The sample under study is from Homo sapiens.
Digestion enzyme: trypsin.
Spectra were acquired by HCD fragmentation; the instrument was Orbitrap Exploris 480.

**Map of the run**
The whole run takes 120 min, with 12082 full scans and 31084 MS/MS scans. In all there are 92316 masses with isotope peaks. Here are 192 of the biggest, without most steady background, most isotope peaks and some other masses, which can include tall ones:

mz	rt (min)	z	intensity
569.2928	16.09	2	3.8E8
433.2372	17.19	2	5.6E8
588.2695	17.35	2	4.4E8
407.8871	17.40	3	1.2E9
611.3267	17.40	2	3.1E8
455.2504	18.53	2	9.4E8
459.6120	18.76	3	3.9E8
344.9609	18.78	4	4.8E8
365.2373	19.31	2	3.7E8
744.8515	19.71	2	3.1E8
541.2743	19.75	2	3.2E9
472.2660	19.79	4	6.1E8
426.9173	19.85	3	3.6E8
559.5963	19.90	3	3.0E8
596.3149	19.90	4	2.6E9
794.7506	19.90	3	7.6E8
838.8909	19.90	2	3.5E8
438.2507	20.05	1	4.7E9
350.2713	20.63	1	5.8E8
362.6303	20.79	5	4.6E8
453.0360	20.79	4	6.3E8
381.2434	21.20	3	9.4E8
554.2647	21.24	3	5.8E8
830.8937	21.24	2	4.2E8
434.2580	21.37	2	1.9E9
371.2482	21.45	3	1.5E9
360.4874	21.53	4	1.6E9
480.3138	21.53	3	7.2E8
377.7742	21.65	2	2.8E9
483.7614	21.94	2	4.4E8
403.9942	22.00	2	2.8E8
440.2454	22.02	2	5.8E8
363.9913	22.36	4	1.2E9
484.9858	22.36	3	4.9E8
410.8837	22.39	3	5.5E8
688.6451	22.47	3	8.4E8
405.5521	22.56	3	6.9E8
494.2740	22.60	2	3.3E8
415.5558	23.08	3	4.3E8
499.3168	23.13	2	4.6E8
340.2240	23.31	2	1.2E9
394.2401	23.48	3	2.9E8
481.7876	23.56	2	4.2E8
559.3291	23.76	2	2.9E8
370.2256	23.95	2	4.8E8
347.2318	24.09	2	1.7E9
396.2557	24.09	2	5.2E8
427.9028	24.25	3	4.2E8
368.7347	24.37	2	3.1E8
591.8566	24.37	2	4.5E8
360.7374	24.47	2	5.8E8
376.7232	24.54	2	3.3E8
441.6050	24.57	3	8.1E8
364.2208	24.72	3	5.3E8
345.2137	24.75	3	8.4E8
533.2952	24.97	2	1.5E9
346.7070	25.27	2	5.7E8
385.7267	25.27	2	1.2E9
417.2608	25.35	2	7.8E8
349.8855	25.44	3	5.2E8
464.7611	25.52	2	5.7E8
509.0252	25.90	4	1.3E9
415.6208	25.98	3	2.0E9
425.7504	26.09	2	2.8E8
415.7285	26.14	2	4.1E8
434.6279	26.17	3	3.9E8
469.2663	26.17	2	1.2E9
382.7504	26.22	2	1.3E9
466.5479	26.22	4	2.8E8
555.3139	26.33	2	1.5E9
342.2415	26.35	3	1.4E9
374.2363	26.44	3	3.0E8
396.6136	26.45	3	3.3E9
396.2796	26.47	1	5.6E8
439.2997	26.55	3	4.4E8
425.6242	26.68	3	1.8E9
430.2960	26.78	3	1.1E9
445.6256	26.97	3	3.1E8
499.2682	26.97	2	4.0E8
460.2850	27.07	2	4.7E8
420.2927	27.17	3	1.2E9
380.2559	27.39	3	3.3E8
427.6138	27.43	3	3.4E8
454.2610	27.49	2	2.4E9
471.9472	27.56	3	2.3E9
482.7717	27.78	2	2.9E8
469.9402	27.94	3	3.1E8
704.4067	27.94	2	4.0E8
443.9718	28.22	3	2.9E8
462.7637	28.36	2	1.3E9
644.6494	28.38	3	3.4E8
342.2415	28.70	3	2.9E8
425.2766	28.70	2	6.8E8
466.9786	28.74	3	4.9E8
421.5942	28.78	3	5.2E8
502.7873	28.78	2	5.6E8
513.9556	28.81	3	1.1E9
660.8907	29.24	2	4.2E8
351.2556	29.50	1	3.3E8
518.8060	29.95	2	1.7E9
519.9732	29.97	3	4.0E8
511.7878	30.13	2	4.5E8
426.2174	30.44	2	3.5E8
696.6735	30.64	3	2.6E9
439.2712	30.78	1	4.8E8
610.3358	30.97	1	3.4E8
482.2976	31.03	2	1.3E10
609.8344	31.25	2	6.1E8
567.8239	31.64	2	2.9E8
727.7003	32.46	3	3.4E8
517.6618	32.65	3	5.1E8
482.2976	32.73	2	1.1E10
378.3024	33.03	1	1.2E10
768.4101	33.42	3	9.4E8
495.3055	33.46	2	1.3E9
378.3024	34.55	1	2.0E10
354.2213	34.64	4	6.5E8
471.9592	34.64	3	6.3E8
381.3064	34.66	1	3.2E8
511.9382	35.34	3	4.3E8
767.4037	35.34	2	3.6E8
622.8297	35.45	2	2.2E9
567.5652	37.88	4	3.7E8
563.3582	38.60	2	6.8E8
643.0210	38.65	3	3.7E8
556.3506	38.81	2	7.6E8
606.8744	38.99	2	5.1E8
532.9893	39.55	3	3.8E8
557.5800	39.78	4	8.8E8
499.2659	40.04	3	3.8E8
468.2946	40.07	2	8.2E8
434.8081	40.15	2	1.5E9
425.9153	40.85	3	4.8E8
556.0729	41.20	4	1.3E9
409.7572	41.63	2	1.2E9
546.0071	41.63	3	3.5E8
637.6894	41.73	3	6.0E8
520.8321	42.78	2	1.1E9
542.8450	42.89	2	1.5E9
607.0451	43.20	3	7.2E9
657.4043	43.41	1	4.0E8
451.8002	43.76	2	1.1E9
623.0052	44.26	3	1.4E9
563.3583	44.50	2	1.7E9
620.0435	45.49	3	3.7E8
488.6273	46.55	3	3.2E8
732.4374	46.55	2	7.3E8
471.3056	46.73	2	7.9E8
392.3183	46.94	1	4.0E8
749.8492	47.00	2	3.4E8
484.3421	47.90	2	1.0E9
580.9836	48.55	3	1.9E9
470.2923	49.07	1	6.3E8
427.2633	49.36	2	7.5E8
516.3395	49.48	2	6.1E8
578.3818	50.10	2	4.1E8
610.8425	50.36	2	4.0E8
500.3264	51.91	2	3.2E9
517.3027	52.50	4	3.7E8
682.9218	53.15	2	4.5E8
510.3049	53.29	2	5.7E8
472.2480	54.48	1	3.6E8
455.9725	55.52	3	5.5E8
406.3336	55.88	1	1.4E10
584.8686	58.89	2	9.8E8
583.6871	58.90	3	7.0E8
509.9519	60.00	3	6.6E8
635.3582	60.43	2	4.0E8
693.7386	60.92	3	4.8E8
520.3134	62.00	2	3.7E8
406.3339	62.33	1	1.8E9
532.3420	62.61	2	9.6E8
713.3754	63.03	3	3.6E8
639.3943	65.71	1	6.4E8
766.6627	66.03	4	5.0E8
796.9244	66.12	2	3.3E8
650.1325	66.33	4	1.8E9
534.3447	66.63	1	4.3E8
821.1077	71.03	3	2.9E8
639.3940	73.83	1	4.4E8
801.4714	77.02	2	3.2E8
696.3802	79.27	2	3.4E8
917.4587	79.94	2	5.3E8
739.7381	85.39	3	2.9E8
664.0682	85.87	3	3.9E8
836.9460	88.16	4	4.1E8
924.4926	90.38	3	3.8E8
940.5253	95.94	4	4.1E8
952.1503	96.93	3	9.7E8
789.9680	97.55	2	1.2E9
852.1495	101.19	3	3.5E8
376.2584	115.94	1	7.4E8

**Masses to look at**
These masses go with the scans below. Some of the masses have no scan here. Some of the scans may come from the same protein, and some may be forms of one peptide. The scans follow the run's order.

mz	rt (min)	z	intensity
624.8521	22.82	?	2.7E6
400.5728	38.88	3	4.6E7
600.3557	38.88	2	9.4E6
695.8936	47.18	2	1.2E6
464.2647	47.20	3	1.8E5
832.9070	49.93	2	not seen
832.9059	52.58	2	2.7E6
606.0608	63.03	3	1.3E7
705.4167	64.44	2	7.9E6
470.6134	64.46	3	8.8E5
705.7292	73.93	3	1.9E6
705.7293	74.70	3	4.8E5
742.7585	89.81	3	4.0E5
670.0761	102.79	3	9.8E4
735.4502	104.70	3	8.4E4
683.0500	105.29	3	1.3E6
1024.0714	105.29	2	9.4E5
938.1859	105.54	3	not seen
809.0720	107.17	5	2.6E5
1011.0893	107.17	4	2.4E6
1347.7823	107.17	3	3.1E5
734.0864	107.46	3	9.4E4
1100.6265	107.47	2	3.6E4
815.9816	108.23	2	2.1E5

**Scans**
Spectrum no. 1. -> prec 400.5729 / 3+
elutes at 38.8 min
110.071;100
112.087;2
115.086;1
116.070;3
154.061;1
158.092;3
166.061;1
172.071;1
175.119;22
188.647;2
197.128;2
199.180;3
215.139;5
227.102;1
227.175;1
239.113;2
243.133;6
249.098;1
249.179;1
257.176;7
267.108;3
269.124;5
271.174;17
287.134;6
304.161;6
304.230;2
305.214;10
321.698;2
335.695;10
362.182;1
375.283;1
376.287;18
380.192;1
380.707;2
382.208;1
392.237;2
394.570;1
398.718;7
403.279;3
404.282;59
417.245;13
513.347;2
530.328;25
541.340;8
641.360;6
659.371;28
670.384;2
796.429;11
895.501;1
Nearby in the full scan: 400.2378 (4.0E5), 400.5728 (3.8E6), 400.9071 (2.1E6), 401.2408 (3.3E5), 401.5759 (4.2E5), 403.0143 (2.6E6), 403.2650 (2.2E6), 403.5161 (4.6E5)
Plausible peptides:
#1 (tmtpro)-VHELIER 99%
From: Apolipoprotein B-100 (APOB, P04114)
Fragment assignments:
y1	175.119
y2	304.161
y3	417.245
y4	530.328
y5	659.371
y6	796.429
y6^2+	398.718
b1	404.282
b2	541.340
b2^2+	271.174
b3	670.384
b3^2+	335.695
b4^2+	392.237
y1-NH3	158.092
y2-NH3	287.134
y5-H2O	641.360
a1	376.287
a2	513.347
precursor-H2O^3+	394.570
internal LI-CO	199.180
internal EL-CO	215.139
internal LI	227.175
internal HE-CO	239.113
internal EL	243.133
internal HE-H2O	249.098
internal HE	267.108
internal HEL-H2O	362.182
internal HEL	380.192
H immonium	110.071
R-NH3 immonium	112.087
intact tag	305.214

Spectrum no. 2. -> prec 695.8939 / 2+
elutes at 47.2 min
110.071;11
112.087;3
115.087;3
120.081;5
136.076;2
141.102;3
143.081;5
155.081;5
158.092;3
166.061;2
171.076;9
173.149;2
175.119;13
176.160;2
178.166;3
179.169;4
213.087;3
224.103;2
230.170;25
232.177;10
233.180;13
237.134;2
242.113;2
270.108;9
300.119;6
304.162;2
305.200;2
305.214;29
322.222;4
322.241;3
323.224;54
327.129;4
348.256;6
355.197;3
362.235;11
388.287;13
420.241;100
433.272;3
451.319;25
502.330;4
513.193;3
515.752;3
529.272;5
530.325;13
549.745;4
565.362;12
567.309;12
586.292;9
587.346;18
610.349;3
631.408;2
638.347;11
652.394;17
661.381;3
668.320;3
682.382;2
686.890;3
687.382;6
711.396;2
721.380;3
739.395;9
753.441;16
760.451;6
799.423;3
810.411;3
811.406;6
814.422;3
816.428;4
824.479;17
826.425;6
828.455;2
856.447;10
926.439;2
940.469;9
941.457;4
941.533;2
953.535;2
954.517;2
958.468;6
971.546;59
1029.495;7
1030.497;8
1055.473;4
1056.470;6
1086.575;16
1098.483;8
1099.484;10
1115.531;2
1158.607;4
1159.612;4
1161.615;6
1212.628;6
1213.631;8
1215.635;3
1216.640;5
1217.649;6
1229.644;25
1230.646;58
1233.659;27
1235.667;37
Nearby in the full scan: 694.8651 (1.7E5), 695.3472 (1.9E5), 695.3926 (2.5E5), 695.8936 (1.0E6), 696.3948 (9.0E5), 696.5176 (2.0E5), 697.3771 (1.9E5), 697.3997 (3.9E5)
Plausible peptides:
#1 (tmtpro)-N(deam)FATSNK(tmtpro) 99%
From: Apolipoprotein B-100 (APOB, P04114)
Fragment assignments:
y1	451.319
y2	565.362
y3	652.394
y4	753.441
y5	824.479
y6	971.546
b1	420.241
b2	567.309
b3	638.347
b4	739.395
b5	826.425
b6	940.469
y6-H2O	953.535
y6-NH3	954.517
b4-H2O	721.380
a3	610.349
a4	711.396
precursor-H2O^2+	686.890
precursor-NH3^2+	687.382
F immonium	120.081
intact tag	305.214

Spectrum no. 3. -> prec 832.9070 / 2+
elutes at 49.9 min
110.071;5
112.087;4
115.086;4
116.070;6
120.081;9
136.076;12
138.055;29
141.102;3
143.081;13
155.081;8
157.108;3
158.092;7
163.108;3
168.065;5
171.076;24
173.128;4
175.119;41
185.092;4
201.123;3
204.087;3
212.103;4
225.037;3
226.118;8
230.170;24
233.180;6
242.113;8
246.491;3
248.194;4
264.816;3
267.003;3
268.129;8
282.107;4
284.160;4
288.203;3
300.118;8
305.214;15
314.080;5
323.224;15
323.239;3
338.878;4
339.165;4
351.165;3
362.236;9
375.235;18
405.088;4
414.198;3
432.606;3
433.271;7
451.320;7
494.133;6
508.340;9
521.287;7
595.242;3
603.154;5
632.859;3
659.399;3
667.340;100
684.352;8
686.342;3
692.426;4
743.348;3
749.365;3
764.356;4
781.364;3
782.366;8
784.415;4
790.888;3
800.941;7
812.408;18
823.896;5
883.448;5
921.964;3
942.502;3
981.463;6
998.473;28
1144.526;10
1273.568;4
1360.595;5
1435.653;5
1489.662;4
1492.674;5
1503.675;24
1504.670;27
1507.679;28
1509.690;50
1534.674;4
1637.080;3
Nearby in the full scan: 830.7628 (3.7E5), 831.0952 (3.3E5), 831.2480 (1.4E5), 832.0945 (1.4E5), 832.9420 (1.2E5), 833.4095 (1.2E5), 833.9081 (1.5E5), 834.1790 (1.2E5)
Plausible peptides:
#1 (tmtpro)-SEYQADYESLR 99%
From: Apolipoprotein B-100 (APOB, P04114)
Fragment assignments:
y1	175.119
y2	288.203
y3	375.235
y5	667.340
y6	782.366
y8	981.463
y9	1144.526
y10	1273.568
b2	521.287
b3	684.352
b4	812.408
b5	883.448
b6	998.473
y1-H2O	157.108
y1-NH3	158.092
y6-H2O	764.356
b9-NH3	1360.595
a4	784.415
precursor-H2O^2+	823.896
R-NH3 immonium	112.087
Y immonium	136.076
intact tag	305.214

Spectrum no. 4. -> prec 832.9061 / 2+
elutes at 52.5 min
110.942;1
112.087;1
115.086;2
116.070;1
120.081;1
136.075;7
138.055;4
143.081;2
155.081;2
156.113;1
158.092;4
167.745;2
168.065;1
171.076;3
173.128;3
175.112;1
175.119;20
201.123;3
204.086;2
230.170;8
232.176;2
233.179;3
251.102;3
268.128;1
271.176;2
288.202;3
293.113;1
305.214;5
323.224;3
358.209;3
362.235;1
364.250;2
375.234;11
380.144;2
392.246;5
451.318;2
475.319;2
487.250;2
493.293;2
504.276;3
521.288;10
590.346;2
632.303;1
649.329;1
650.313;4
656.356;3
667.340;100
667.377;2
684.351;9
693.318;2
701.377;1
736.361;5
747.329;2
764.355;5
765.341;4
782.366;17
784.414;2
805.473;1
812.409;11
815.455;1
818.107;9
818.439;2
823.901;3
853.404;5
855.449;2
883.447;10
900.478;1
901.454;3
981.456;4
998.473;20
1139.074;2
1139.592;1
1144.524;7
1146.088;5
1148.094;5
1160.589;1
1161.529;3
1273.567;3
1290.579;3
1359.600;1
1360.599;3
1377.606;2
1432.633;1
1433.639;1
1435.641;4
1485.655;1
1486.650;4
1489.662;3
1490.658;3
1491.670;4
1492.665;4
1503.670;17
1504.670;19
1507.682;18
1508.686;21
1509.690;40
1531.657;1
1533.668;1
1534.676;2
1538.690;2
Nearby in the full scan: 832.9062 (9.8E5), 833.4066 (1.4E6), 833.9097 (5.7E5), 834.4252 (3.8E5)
Same precursor as scan 3, but 3 min later. The peaks in common include that scan's y1, y2, y3, y5, y6, y8, y9 and y10.
Plausible peptides:
#1 (tmtpro)-SEYQADYESLR 99%
From: Apolipoprotein B-100 (APOB, P04114)
Fragment assignments:
y1	175.119
y2	288.202
y3	375.234
y4	504.276
y5	667.340
y6	782.366
y7	853.404
y8	981.456
y9	1144.524
y10	1273.567
b1	392.246
b2	521.288
b3	684.351
b4	812.409
b5	883.447
b6	998.473
b7	1161.529
b8	1290.579
b9	1377.606
y1-NH3	158.092
y2-NH3	271.176
y3-NH3	358.209
y4-NH3	487.250
y5-H2O	649.329
y5-NH3	650.313
y6-H2O	764.355
y6-NH3	765.341
b9-H2O	1359.600
a1	364.250
a2	493.293
a3	656.356
a4	784.414
a5	855.449
precursor-H2O^2+	823.901
internal SL-CO	173.128
internal SL	201.123
internal EY	293.113
internal YES	380.144
R-NH3 immonium	112.087
Y immonium	136.075
intact tag	305.214

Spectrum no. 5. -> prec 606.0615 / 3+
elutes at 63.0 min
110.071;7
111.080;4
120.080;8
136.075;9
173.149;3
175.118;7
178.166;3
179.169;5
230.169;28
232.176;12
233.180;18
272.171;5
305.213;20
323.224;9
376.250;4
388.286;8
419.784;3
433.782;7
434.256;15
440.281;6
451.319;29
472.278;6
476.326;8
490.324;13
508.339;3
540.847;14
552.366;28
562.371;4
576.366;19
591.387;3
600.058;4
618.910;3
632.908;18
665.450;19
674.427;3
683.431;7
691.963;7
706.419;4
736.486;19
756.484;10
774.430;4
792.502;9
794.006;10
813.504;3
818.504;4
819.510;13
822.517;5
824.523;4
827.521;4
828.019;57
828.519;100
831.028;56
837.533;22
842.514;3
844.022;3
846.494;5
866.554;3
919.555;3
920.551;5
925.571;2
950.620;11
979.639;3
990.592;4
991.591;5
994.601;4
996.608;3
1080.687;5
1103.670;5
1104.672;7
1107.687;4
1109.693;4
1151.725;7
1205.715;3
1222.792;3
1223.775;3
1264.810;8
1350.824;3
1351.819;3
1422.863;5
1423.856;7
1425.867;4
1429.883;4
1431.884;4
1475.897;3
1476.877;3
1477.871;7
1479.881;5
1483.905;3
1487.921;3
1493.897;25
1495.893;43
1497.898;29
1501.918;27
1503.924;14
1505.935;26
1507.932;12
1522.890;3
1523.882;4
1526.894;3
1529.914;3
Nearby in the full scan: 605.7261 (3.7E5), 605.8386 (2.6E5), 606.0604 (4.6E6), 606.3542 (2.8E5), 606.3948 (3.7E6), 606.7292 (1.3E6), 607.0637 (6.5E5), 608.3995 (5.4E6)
Plausible peptides:
#1 (tmtpro)-EK(tmtpro)LTALTK(tmtpro) 99%
From: Apolipoprotein B-100 (APOB, P04114)
Fragment assignments:
y1	451.319
y2	552.366
y3	665.450
y4	736.486
y5	837.533
y6	950.620
y7^2+	691.963
b1	434.256
b2	866.554
b2^2+	433.782
b3	979.639
b3^2+	490.324
b4	1080.687
b4^2+	540.847
b5	1151.725
b5^2+	576.366
b6	1264.810
b6^2+	632.908
b7^2+	683.431
b7-H2O^2+	674.427
precursor-H2O^3+	600.058
intact tag	305.213

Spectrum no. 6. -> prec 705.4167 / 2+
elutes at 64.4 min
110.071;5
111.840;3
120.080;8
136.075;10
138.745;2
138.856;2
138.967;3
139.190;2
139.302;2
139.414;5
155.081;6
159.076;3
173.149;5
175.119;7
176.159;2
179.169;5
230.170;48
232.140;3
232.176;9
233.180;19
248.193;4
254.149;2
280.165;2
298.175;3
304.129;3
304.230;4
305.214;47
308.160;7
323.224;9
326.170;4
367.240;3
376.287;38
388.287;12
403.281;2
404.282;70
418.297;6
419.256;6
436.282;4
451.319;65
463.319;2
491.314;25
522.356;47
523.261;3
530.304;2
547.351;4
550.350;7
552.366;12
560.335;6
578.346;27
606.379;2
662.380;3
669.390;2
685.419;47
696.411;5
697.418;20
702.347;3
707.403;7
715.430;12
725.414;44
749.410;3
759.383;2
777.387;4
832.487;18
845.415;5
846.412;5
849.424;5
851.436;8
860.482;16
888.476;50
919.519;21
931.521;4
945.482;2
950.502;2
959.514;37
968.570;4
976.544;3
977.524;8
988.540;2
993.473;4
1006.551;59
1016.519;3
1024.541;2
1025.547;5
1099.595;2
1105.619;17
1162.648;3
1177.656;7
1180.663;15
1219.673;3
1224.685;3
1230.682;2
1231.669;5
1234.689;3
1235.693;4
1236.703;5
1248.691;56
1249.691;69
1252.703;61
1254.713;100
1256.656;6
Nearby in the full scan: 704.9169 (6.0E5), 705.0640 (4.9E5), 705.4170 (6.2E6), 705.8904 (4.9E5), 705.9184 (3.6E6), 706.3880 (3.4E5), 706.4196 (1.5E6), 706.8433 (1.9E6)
Plausible peptides:
#1 (tmtpro)-VSSFYAK(tmtpro) 99%
From: Apolipoprotein B-100 (APOB, P04114)
Fragment assignments:
y1	451.319
y2	522.356
y3	685.419
y4	832.487
y5	919.519
y6	1006.551
b1	404.282
b2	491.314
b3	578.346
b4	725.414
b5	888.476
b6	959.514
y6-H2O	988.540
b3-H2O	560.335
b4-H2O	707.403
a1	376.287
a2	463.319
a3	550.350
a4	697.418
a5	860.482
a6	931.521
precursor-H2O^2+	696.411
F immonium	120.080
Y immonium	136.075
intact tag	305.214

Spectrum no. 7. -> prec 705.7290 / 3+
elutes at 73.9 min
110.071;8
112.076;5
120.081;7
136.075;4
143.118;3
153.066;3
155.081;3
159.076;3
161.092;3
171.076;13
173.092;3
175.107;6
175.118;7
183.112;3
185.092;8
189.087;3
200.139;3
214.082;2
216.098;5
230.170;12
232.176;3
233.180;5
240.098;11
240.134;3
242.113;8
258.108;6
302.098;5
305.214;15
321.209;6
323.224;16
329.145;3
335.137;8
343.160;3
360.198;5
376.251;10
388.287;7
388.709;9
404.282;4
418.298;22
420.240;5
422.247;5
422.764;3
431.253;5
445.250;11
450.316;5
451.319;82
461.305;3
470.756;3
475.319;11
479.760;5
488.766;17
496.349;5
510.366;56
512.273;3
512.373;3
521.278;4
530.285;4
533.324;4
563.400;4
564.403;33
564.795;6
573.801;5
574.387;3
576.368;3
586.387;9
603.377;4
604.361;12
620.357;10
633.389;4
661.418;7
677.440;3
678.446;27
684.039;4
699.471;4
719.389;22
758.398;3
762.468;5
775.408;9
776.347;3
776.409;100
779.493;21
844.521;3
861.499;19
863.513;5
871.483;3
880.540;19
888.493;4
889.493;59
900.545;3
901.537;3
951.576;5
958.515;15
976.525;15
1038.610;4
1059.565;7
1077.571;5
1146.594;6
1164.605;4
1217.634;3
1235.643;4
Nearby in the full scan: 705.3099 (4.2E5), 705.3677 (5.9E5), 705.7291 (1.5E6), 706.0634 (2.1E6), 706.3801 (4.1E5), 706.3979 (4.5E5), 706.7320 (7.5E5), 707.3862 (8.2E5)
Plausible peptides:
#1 (tmtpro)-IGQ(deam)DGISTSATTNLK(tmtpro) 98%
From: Apolipoprotein B-100 (APOB, P04114)
Fragment assignments:
y1	451.319
y2	564.403
y3	678.446
y4	779.493
y5	880.540
y6	951.576
y7	1038.610
b1	418.298
b2	475.319
b3	604.361
b4	719.389
b5	776.409
b6	889.493
b7	976.525
b8	1077.571
b9	1164.605
b10	1235.643
y3-NH3	661.418
y4-NH3	762.468
y5-NH3	863.513
b5-H2O	758.398
b6-H2O	871.483
b7-H2O	958.515
b8-H2O	1059.565
b9-H2O	1146.594
b10-H2O	1217.634
a3	576.368
a6	861.499
internal AT-H2O	155.081
internal SA	159.076
internal ST-CO	161.092
internal ST-H2O	171.076
internal AT	173.092
internal ST	189.087
internal TN	216.098
internal GQ(deam)D	302.098
intact tag	305.214

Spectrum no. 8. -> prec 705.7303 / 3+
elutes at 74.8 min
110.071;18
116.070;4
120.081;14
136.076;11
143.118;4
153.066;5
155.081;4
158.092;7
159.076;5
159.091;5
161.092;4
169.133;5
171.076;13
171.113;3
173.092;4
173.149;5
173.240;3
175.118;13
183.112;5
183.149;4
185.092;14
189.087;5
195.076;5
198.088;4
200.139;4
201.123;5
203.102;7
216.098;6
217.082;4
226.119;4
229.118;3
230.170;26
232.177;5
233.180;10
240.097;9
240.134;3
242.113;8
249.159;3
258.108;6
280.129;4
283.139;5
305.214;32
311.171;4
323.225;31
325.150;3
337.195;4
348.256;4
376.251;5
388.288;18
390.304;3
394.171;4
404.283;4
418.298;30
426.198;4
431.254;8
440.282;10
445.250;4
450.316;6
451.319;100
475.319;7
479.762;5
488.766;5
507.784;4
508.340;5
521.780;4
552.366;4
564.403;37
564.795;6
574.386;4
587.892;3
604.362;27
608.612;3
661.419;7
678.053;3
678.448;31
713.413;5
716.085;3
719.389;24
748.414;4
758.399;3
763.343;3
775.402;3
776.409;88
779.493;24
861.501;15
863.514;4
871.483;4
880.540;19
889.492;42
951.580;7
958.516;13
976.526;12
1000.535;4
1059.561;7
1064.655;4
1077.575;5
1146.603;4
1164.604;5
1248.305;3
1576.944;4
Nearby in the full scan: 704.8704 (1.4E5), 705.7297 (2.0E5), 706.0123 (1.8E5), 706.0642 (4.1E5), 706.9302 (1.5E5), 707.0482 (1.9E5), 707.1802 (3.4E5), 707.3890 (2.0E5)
The same precursor as scan 7. Recurring here: that scan's b8, b9, y1, y2, y3, y4, y5 and y6.
Plausible peptides:
#1 (tmtpro)-IGQ(deam)DGISTSATTNLK(tmtpro) 99%
From: Apolipoprotein B-100 (APOB, P04114)
Fragment assignments:
y1	451.319
y2	564.403
y3	678.448
y4	779.493
y5	880.540
y6	951.580
b1	418.298
b2	475.319
b3	604.362
b4	719.389
b5	776.409
b6	889.492
b7	976.526
b8	1077.575
b9	1164.604
y3-NH3	661.419
y5-NH3	863.514
b5-H2O	758.399
b6-H2O	871.483
b7-H2O	958.516
b8-H2O	1059.561
b9-H2O	1146.603
a1	390.304
a5	748.414
a6	861.501
internal GI-CO	143.118
internal AT-H2O	155.081
internal SA	159.076
internal ST-CO	161.092
internal ST-H2O	171.076
internal GI	171.113
internal AT	173.092
internal IS-H2O	183.112
internal TT-H2O	185.092
internal ST	189.087
internal TN-H2O	198.088
internal IS	201.123
internal TT	203.102
internal TN	216.098
intact tag	305.214

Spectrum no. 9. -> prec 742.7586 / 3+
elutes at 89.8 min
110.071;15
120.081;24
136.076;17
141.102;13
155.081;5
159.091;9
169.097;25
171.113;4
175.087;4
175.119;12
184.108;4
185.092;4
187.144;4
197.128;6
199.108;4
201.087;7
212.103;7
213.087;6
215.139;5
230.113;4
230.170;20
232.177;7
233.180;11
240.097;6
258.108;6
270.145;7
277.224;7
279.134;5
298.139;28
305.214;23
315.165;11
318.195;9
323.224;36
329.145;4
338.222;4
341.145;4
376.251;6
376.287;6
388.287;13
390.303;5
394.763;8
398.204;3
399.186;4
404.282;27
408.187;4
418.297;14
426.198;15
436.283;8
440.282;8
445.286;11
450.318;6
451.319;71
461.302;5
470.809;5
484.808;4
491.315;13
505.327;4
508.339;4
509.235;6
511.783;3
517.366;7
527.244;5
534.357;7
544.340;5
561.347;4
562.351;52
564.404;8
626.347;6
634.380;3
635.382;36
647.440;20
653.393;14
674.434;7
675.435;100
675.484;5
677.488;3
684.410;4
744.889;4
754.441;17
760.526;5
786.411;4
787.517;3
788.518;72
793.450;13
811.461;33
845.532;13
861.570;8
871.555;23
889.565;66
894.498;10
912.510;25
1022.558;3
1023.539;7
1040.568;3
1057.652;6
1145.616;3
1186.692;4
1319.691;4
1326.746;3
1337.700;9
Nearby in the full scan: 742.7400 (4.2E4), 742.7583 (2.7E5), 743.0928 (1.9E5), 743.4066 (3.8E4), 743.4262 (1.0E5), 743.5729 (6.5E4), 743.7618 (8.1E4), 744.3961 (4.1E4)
Plausible peptides:
#1 (tmtpro)-VSALLTPAEQTGTW(ox)K(tmtpro) 90%
From: Apolipoprotein B-100 (APOB, P04114)
Fragment assignments:
y1	451.319
y2	653.393
y3	754.441
y4	811.461
y5	912.510
y6	1040.568
y9	1337.700
b1	404.282
b2	491.315
b3	562.351
b4	675.435
b5	788.518
b6	889.565
b8	1057.652
b9	1186.692
y2-H2O	635.382
y4-H2O	793.450
y5-H2O	894.498
y6-H2O	1022.558
y6-NH3	1023.539
y6-H2O^2+	511.783
y9-H2O	1319.691
b3-H2O	544.340
b6-H2O	871.555
a1	376.287
a3	534.357
a4	647.440
a5	760.526
a6	861.570
internal PA-CO	141.102
internal PA	169.097
internal TP-CO	171.113
internal LT-CO	187.144
internal LT-H2O	197.128
internal TP	199.108
internal AE	201.087
internal QT-H2O	212.103
internal LT	215.139
internal QT	230.113
internal EQ-H2O	240.097
internal EQ	258.108
internal TPA	270.145
internal PAE	298.139
internal AEQ	329.145
internal TPAE	399.186
internal PAEQ	426.198
internal PAEQT	527.244
W immonium	159.091
intact tag	305.214

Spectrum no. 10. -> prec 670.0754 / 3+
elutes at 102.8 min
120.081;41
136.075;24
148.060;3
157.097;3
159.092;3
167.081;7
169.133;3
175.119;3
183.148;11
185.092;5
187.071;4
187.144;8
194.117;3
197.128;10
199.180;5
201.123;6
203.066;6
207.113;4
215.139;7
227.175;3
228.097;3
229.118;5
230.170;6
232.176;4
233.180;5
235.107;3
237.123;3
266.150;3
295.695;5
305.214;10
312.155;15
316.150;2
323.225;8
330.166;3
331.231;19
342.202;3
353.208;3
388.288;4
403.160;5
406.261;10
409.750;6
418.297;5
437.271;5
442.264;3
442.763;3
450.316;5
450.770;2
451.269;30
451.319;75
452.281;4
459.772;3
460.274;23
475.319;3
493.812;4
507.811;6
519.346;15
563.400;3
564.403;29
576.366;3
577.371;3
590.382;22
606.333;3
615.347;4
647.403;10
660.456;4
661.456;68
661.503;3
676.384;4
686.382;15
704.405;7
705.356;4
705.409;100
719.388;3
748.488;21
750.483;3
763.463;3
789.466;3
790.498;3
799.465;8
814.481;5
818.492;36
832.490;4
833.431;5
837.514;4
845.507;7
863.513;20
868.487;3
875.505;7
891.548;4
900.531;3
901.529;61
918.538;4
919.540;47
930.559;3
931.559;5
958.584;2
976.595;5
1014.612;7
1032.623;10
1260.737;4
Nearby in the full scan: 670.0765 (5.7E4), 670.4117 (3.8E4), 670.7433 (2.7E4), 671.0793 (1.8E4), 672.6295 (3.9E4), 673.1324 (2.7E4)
Plausible peptides:
#1 (tmtpro)-TLADLTLLDSPIK(tmtpro) 99%
From: Apolipoprotein B-100 (APOB, P04114)
Fragment assignments:
y1	451.319
y2	564.403
y3	661.456
y3^2+	331.231
y4	748.488
y5	863.513
y6	976.595
b1	406.261
b2	519.346
b3	590.382
b4	705.409
b5	818.492
b6	919.540
b7	1032.623
b9	1260.737
y5-H2O	845.507
y6-H2O	958.584
b6-H2O	901.529
b7-H2O	1014.612
a5	790.498
a6	891.548
internal SP-CO	157.097
internal SP-H2O	167.081
internal SP	185.092
internal AD	187.071
internal LT-CO	187.144
internal LT-H2O	197.128
internal LL-CO	199.180
internal DL-CO	201.123
internal DS	203.066
internal LT	215.139
internal LL	227.175
internal DL	229.118
internal DLT-H2O	312.155
internal LDS	316.150
internal DLT	330.166
internal LLD	342.202
intact tag	305.214

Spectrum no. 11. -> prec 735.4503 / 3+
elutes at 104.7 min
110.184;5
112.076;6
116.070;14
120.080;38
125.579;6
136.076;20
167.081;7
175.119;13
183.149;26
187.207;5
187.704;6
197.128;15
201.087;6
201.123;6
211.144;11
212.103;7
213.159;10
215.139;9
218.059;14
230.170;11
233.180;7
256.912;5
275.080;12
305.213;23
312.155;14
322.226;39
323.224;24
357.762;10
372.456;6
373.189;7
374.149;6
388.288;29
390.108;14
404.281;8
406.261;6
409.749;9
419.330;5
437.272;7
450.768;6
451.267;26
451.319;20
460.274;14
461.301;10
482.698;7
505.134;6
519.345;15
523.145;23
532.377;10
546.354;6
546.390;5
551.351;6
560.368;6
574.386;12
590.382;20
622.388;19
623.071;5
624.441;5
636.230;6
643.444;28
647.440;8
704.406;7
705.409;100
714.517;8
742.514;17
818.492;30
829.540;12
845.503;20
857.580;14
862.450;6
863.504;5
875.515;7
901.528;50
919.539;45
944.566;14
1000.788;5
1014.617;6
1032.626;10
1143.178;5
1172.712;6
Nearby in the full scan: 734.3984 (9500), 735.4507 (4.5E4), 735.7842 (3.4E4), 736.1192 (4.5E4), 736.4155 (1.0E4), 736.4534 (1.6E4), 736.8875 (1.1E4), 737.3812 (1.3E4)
Relative to scan 10, the neutral mass is about 196.12 Da heavier. Shared peaks include that scan's b1, b2, b3, b4, b5, b6 and b7. Shifted by that mass: scan 10's y1 to 647.440 (y3 here), y3 to 857.580 (y5 here), y6 to 1172.712 (y8 here).
Plausible peptides:
#1 (tmtpro)-TLADLTLLDSPIK(tmtpro)VP 99%
From: Apolipoprotein B-100 (APOB, P04114)
Fragment assignments:
y1	116.070
y2	215.139
y3	647.440
y5	857.580
y8	1172.712
b1	406.261
b2	519.345
b3	590.382
b4	705.409
b5	818.492
b6	919.539
b7	1032.626
y2-H2O	197.128
y4-H2O	742.514
b6-H2O	901.528
b7-H2O	1014.617
internal PIK(tmtpro)	643.444
intact tag	305.213

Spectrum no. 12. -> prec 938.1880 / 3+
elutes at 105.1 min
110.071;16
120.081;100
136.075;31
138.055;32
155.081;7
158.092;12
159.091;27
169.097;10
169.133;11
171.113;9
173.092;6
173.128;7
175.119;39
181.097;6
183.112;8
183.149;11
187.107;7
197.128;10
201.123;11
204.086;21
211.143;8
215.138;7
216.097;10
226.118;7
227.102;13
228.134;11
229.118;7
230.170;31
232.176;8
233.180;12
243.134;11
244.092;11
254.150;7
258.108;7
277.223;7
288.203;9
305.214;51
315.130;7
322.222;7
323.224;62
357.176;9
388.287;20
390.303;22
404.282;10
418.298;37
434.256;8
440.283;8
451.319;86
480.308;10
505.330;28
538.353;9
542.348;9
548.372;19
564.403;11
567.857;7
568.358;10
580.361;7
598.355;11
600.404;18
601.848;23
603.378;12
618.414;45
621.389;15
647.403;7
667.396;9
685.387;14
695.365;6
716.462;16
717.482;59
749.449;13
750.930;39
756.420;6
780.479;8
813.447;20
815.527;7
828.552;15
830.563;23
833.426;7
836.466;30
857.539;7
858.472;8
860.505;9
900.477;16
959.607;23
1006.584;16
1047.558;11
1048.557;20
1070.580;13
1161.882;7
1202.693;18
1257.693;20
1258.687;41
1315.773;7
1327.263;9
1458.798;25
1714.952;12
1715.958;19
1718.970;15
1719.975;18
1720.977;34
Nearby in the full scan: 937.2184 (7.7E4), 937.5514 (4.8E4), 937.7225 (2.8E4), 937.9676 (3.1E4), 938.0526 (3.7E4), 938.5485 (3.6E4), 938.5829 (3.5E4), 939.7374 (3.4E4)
Plausible peptides:
#1 (tmtpro)-SLLVLENELNAELGLSGASM(ox)K(tmtpro) 95%
From: Apolipoprotein B-100 (APOB, P04114)
Fragment assignments:
y1	451.319
y2	598.355
y3	685.387
y4	756.420
y5	813.447
y6	900.477
y8	1070.580
b2	505.330
b3	618.414
b4	717.482
b5	830.563
b6	959.607
b8	1202.693
b9	1315.773
y3-CH4SO	621.389
y5-CH4SO	749.449
y8-CH4SO	1006.584
b3-H2O	600.404
internal SGA	216.097
internal NAE	315.130
internal LEN	357.176
intact tag	305.214

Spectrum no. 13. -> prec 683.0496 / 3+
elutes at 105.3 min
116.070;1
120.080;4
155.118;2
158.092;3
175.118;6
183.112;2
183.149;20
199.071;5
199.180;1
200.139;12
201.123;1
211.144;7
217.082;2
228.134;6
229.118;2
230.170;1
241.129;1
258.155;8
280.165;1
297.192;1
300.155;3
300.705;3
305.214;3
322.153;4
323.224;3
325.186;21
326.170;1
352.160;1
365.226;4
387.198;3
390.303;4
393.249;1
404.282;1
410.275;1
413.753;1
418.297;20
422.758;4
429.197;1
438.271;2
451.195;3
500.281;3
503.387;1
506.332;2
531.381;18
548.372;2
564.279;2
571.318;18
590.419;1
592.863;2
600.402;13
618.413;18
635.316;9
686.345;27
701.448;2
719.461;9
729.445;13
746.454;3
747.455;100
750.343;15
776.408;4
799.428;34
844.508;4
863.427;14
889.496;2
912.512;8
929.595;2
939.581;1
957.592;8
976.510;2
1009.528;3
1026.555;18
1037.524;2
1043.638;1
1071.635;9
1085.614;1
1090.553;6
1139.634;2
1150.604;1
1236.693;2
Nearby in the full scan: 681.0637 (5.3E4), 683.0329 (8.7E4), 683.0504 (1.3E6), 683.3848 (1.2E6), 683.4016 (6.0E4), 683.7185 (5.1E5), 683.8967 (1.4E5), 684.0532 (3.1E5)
Plausible peptides:
#1 (tmtpro)-LLSEPINIIDALEM(ox)R 99%
From: Apolipoprotein B-100 (APOB, P04114)
Fragment assignments:
y1	175.118
y2	322.153
y3	451.195
y4	564.279
y5	635.316
y6	750.343
y7	863.427
y8	976.510
y9	1090.553
b1	418.297
b2	531.381
b3	618.413
b4	747.455
b5	844.508
b6	957.592
b7	1071.635
y1-NH3	158.092
y2-CH4SO	258.155
y3-CH4SO	387.198
y4-CH4SO	500.281
y5-CH4SO	571.318
y6-CH4SO	686.345
y7-CH4SO	799.428
y8-CH4SO	912.512
y9-CH4SO	1026.555
y10-CH4SO	1139.634
y11-CH4SO	1236.693
b3-H2O	600.402
b4-H2O	729.445
b6-H2O	939.581
a1	390.303
a2	503.387
a3	590.419
a4	719.461
a6	929.595
a7	1043.638
internal LS-H2O	183.112
internal PI-CO	183.149
internal SE-H2O	199.071
internal IN-CO	200.139
internal LS	201.123
internal PI	211.144
internal SE	217.082
internal IN	228.134
internal ID	229.118
internal IDA	300.155
internal PIN	325.186
internal DALE	429.197
internal PINI	438.271
intact tag	305.214

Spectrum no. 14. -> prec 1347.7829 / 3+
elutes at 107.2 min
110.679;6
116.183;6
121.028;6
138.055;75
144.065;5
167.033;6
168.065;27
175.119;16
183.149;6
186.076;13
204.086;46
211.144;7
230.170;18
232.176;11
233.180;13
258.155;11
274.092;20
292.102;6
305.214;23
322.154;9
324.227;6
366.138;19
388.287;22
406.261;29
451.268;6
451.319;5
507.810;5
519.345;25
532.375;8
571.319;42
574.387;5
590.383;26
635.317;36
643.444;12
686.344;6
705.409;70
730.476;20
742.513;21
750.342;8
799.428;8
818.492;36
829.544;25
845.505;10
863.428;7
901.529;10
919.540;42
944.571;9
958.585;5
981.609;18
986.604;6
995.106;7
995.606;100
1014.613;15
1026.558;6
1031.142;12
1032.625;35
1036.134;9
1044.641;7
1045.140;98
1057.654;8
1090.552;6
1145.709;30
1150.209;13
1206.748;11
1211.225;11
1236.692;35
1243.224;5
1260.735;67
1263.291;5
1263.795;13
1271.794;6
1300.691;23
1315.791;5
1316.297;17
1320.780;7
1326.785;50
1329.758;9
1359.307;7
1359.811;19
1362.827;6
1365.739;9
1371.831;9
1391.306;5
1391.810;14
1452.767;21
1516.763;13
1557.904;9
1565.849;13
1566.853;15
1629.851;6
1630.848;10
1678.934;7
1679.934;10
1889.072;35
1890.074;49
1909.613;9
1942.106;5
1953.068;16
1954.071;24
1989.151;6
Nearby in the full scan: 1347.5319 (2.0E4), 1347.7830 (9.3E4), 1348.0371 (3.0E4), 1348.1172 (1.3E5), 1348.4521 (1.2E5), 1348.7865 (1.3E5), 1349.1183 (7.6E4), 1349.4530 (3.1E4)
Relative to scan 13, this peptide measures about 1994.20 Da heavier. Shared peaks include scan 13's y1, y2, y5, y6, y7 and y9.
Plausible peptides:
#1 (tmtpro)-TLADLTLLDSPIK(tmtpro)VPLLLSEPINIIDALEM(ox)R 99%
From: Apolipoprotein B-100 (APOB, P04114)
Fragment assignments:
y1	175.119
y2	322.154
y5	635.317
y6	750.342
y7	863.428
y9	1090.552
y11	1300.691
y13	1516.763
y14	1629.851
y17	1953.068
y22^2+	1391.306
b1	406.261
b2	519.345
b3	590.383
b4	705.409
b5	818.492
b6	919.540
b7	1032.625
b8	1145.709
b9	1260.735
b12	1557.904
b13^2+	995.606
b14^2+	1045.140
b16^2+	1150.209
b17^2+	1206.748
b18^2+	1263.291
y2-CH4SO	258.155
y5-CH4SO	571.319
y6-CH4SO	686.344
y7-CH4SO	799.428
y9-CH4SO	1026.558
y11-CH4SO	1236.692
y12-CH4SO	1365.739
y13-CH4SO	1452.767
y14-CH4SO	1565.849
y15-CH4SO	1678.934
y17-CH4SO	1889.072
y22-CH4SO^2+	1359.307
b6-H2O	901.529
b7-H2O	1014.613
b10-H2O	1329.758
b13-H2O^2+	986.604
b14-H2O^2+	1036.134
b20-NH3^2+	1362.827
internal PI-CO	183.149
internal PI	211.144
internal PLL	324.227
internal K(tmtpro)V	532.375
internal PIK(tmtpro)	643.444
internal SPIK(tmtpro)	730.476
internal PIK(tmtpro)V	742.513
intact tag	305.214
b18^2+ iso1	1263.795
y22-CH4SO^2+ iso1	1359.811
y22^2+ iso1	1391.810
y14-CH4SO iso1	1566.853
y14 iso1	1630.848
y15-CH4SO iso1	1679.934
y17-CH4SO iso1	1890.074
y17 iso1	1954.071

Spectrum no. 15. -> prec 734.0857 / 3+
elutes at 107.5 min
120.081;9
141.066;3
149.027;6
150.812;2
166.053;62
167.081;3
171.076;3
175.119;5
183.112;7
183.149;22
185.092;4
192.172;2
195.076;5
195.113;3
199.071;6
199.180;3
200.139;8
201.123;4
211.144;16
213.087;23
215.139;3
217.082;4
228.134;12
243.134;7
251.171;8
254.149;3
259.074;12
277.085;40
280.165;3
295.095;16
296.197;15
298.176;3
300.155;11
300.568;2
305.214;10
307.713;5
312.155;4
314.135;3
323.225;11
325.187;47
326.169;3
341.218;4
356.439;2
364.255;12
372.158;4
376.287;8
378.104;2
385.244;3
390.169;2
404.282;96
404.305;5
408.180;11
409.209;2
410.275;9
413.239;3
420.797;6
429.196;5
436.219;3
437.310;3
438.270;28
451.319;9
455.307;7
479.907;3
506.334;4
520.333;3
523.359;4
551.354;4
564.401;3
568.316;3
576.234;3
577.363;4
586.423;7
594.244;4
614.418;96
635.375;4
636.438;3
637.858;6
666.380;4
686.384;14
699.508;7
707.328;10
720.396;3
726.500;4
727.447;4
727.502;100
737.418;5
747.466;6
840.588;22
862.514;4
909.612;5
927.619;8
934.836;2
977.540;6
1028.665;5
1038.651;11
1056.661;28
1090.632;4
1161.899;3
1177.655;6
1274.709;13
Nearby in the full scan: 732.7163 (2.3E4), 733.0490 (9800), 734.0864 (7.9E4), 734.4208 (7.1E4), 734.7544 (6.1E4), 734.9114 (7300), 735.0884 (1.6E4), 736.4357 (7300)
Plausible peptides:
#1 (tmtpro)-VPLLLSEPINIIDALEM(ox) 99%
From: Apolipoprotein B-100 (APOB, P04114)
Fragment assignments:
y1	166.053
y2	295.095
y3	408.180
y5	594.244
y6	707.328
b1	404.282
b3	614.418
b4	727.502
b5	840.588
b6	927.619
b7	1056.661
y2-H2O	277.085
y3-H2O	390.169
y5-H2O	576.234
b6-H2O	909.612
b7-H2O	1038.651
a1	376.287
a3	586.423
a4	699.508
a7	1028.665
internal LS-H2O	183.112
internal PL-CO	183.149
internal SE-H2O	199.071
internal IN-CO	200.139
internal LS	201.123
internal PL	211.144
internal LE-CO	215.139
internal SE	217.082
internal IN	228.134
internal LE	243.134
internal IDA	300.155
internal SEP	314.135
internal PIN	325.187
internal INI	341.218
internal IIDA	413.239
internal DALE	429.196
internal PLLL	437.310
internal PINI	438.270
internal PINII	551.354
internal PINIID	666.380
intact tag	305.214

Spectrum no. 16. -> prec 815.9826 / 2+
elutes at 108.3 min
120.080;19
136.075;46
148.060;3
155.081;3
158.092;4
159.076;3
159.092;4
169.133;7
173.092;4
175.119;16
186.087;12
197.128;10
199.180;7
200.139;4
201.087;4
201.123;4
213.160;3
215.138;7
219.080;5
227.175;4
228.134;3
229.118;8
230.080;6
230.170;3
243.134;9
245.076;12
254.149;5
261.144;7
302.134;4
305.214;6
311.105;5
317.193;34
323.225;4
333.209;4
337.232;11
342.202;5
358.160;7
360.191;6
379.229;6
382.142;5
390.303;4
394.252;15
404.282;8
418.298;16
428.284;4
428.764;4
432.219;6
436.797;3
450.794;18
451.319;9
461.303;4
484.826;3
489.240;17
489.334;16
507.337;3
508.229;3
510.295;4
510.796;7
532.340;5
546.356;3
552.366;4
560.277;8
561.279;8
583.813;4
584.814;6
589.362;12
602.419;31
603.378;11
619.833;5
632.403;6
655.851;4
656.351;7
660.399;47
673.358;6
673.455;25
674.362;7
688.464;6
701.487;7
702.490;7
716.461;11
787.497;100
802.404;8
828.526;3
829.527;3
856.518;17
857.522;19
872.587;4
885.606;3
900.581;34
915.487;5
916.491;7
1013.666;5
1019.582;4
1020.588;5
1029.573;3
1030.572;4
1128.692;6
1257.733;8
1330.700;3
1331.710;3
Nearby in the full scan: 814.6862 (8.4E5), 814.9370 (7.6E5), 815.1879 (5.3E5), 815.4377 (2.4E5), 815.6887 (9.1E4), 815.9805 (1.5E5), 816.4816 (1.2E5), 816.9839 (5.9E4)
Plausible peptides:
#1 (tmtpro)-IAIANIIDEIIE 99%
From: Apolipoprotein B-100 (APOB, P04114)
Fragment assignments:
y1	148.060
y2	261.144
b1	418.298
b2	489.334
b3	602.419
b4	673.455
b5	787.497
b6	900.581
b7	1013.666
b8	1128.692
b9	1257.733
y2-H2O	243.134
a1	390.303
a6	872.587
internal IID	342.202
internal IDE	358.160
intact tag	305.214

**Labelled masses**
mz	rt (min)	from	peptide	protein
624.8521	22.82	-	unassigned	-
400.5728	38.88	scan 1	(tmtpro)-VHELIER	APOB
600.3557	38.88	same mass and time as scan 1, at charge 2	(tmtpro)-VHELIER	APOB
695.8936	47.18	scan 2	(tmtpro)-N(deam)FATSNK(tmtpro)	APOB
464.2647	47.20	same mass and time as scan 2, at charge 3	(tmtpro)-N(deam)FATSNK(tmtpro)	APOB
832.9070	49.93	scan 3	(tmtpro)-SEYQADYESLR	APOB
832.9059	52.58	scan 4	(tmtpro)-SEYQADYESLR	APOB
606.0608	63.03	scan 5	(tmtpro)-EK(tmtpro)LTALTK(tmtpro)	APOB
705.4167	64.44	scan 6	(tmtpro)-VSSFYAK(tmtpro)	APOB
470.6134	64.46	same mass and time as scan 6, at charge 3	(tmtpro)-VSSFYAK(tmtpro)	APOB
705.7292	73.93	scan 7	(tmtpro)-IGQ(deam)DGISTSATTNLK(tmtpro)	APOB
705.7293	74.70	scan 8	(tmtpro)-IGQ(deam)DGISTSATTNLK(tmtpro)	APOB
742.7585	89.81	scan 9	(tmtpro)-VSALLTPAEQTGTW(ox)K(tmtpro)	APOB
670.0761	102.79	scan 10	(tmtpro)-TLADLTLLDSPIK(tmtpro)	APOB
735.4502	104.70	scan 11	(tmtpro)-TLADLTLLDSPIK(tmtpro)VP	APOB
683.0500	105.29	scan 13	(tmtpro)-LLSEPINIIDALEM(ox)R	APOB
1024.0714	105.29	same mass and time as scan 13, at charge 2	(tmtpro)-LLSEPINIIDALEM(ox)R	APOB
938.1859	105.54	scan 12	(tmtpro)-SLLVLENELNAELGLSGASM(ox)K(tmtpro)	APOB
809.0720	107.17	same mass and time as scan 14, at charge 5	(tmtpro)-TLADLTLLDSPIK(tmtpro)VPLLLSEPINIIDALEM(ox)R	APOB
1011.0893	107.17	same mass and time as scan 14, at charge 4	(tmtpro)-TLADLTLLDSPIK(tmtpro)VPLLLSEPINIIDALEM(ox)R	APOB
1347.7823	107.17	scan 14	(tmtpro)-TLADLTLLDSPIK(tmtpro)VPLLLSEPINIIDALEM(ox)R	APOB
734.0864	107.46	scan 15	(tmtpro)-VPLLLSEPINIIDALEM(ox)	APOB
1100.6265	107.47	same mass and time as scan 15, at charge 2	(tmtpro)-VPLLLSEPINIIDALEM(ox)	APOB
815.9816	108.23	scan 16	(tmtpro)-IAIANIIDEIIE	APOB

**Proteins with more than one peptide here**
- Scans 1, 2, 3, 4, 5, 6, 7, 8, 9, 10, 11, 12, 13, 14, 15 and 16: 14 peptides of Apolipoprotein B-100 (APOB, P04114). These scans cover residues 1492-1498, 1580-1586, 1600-1610, 1647-1661, 1663-1683, 1968-1982, 2013-2043, 2140-2147, 2196-2207 and 2341-2347 of its 4563 residues.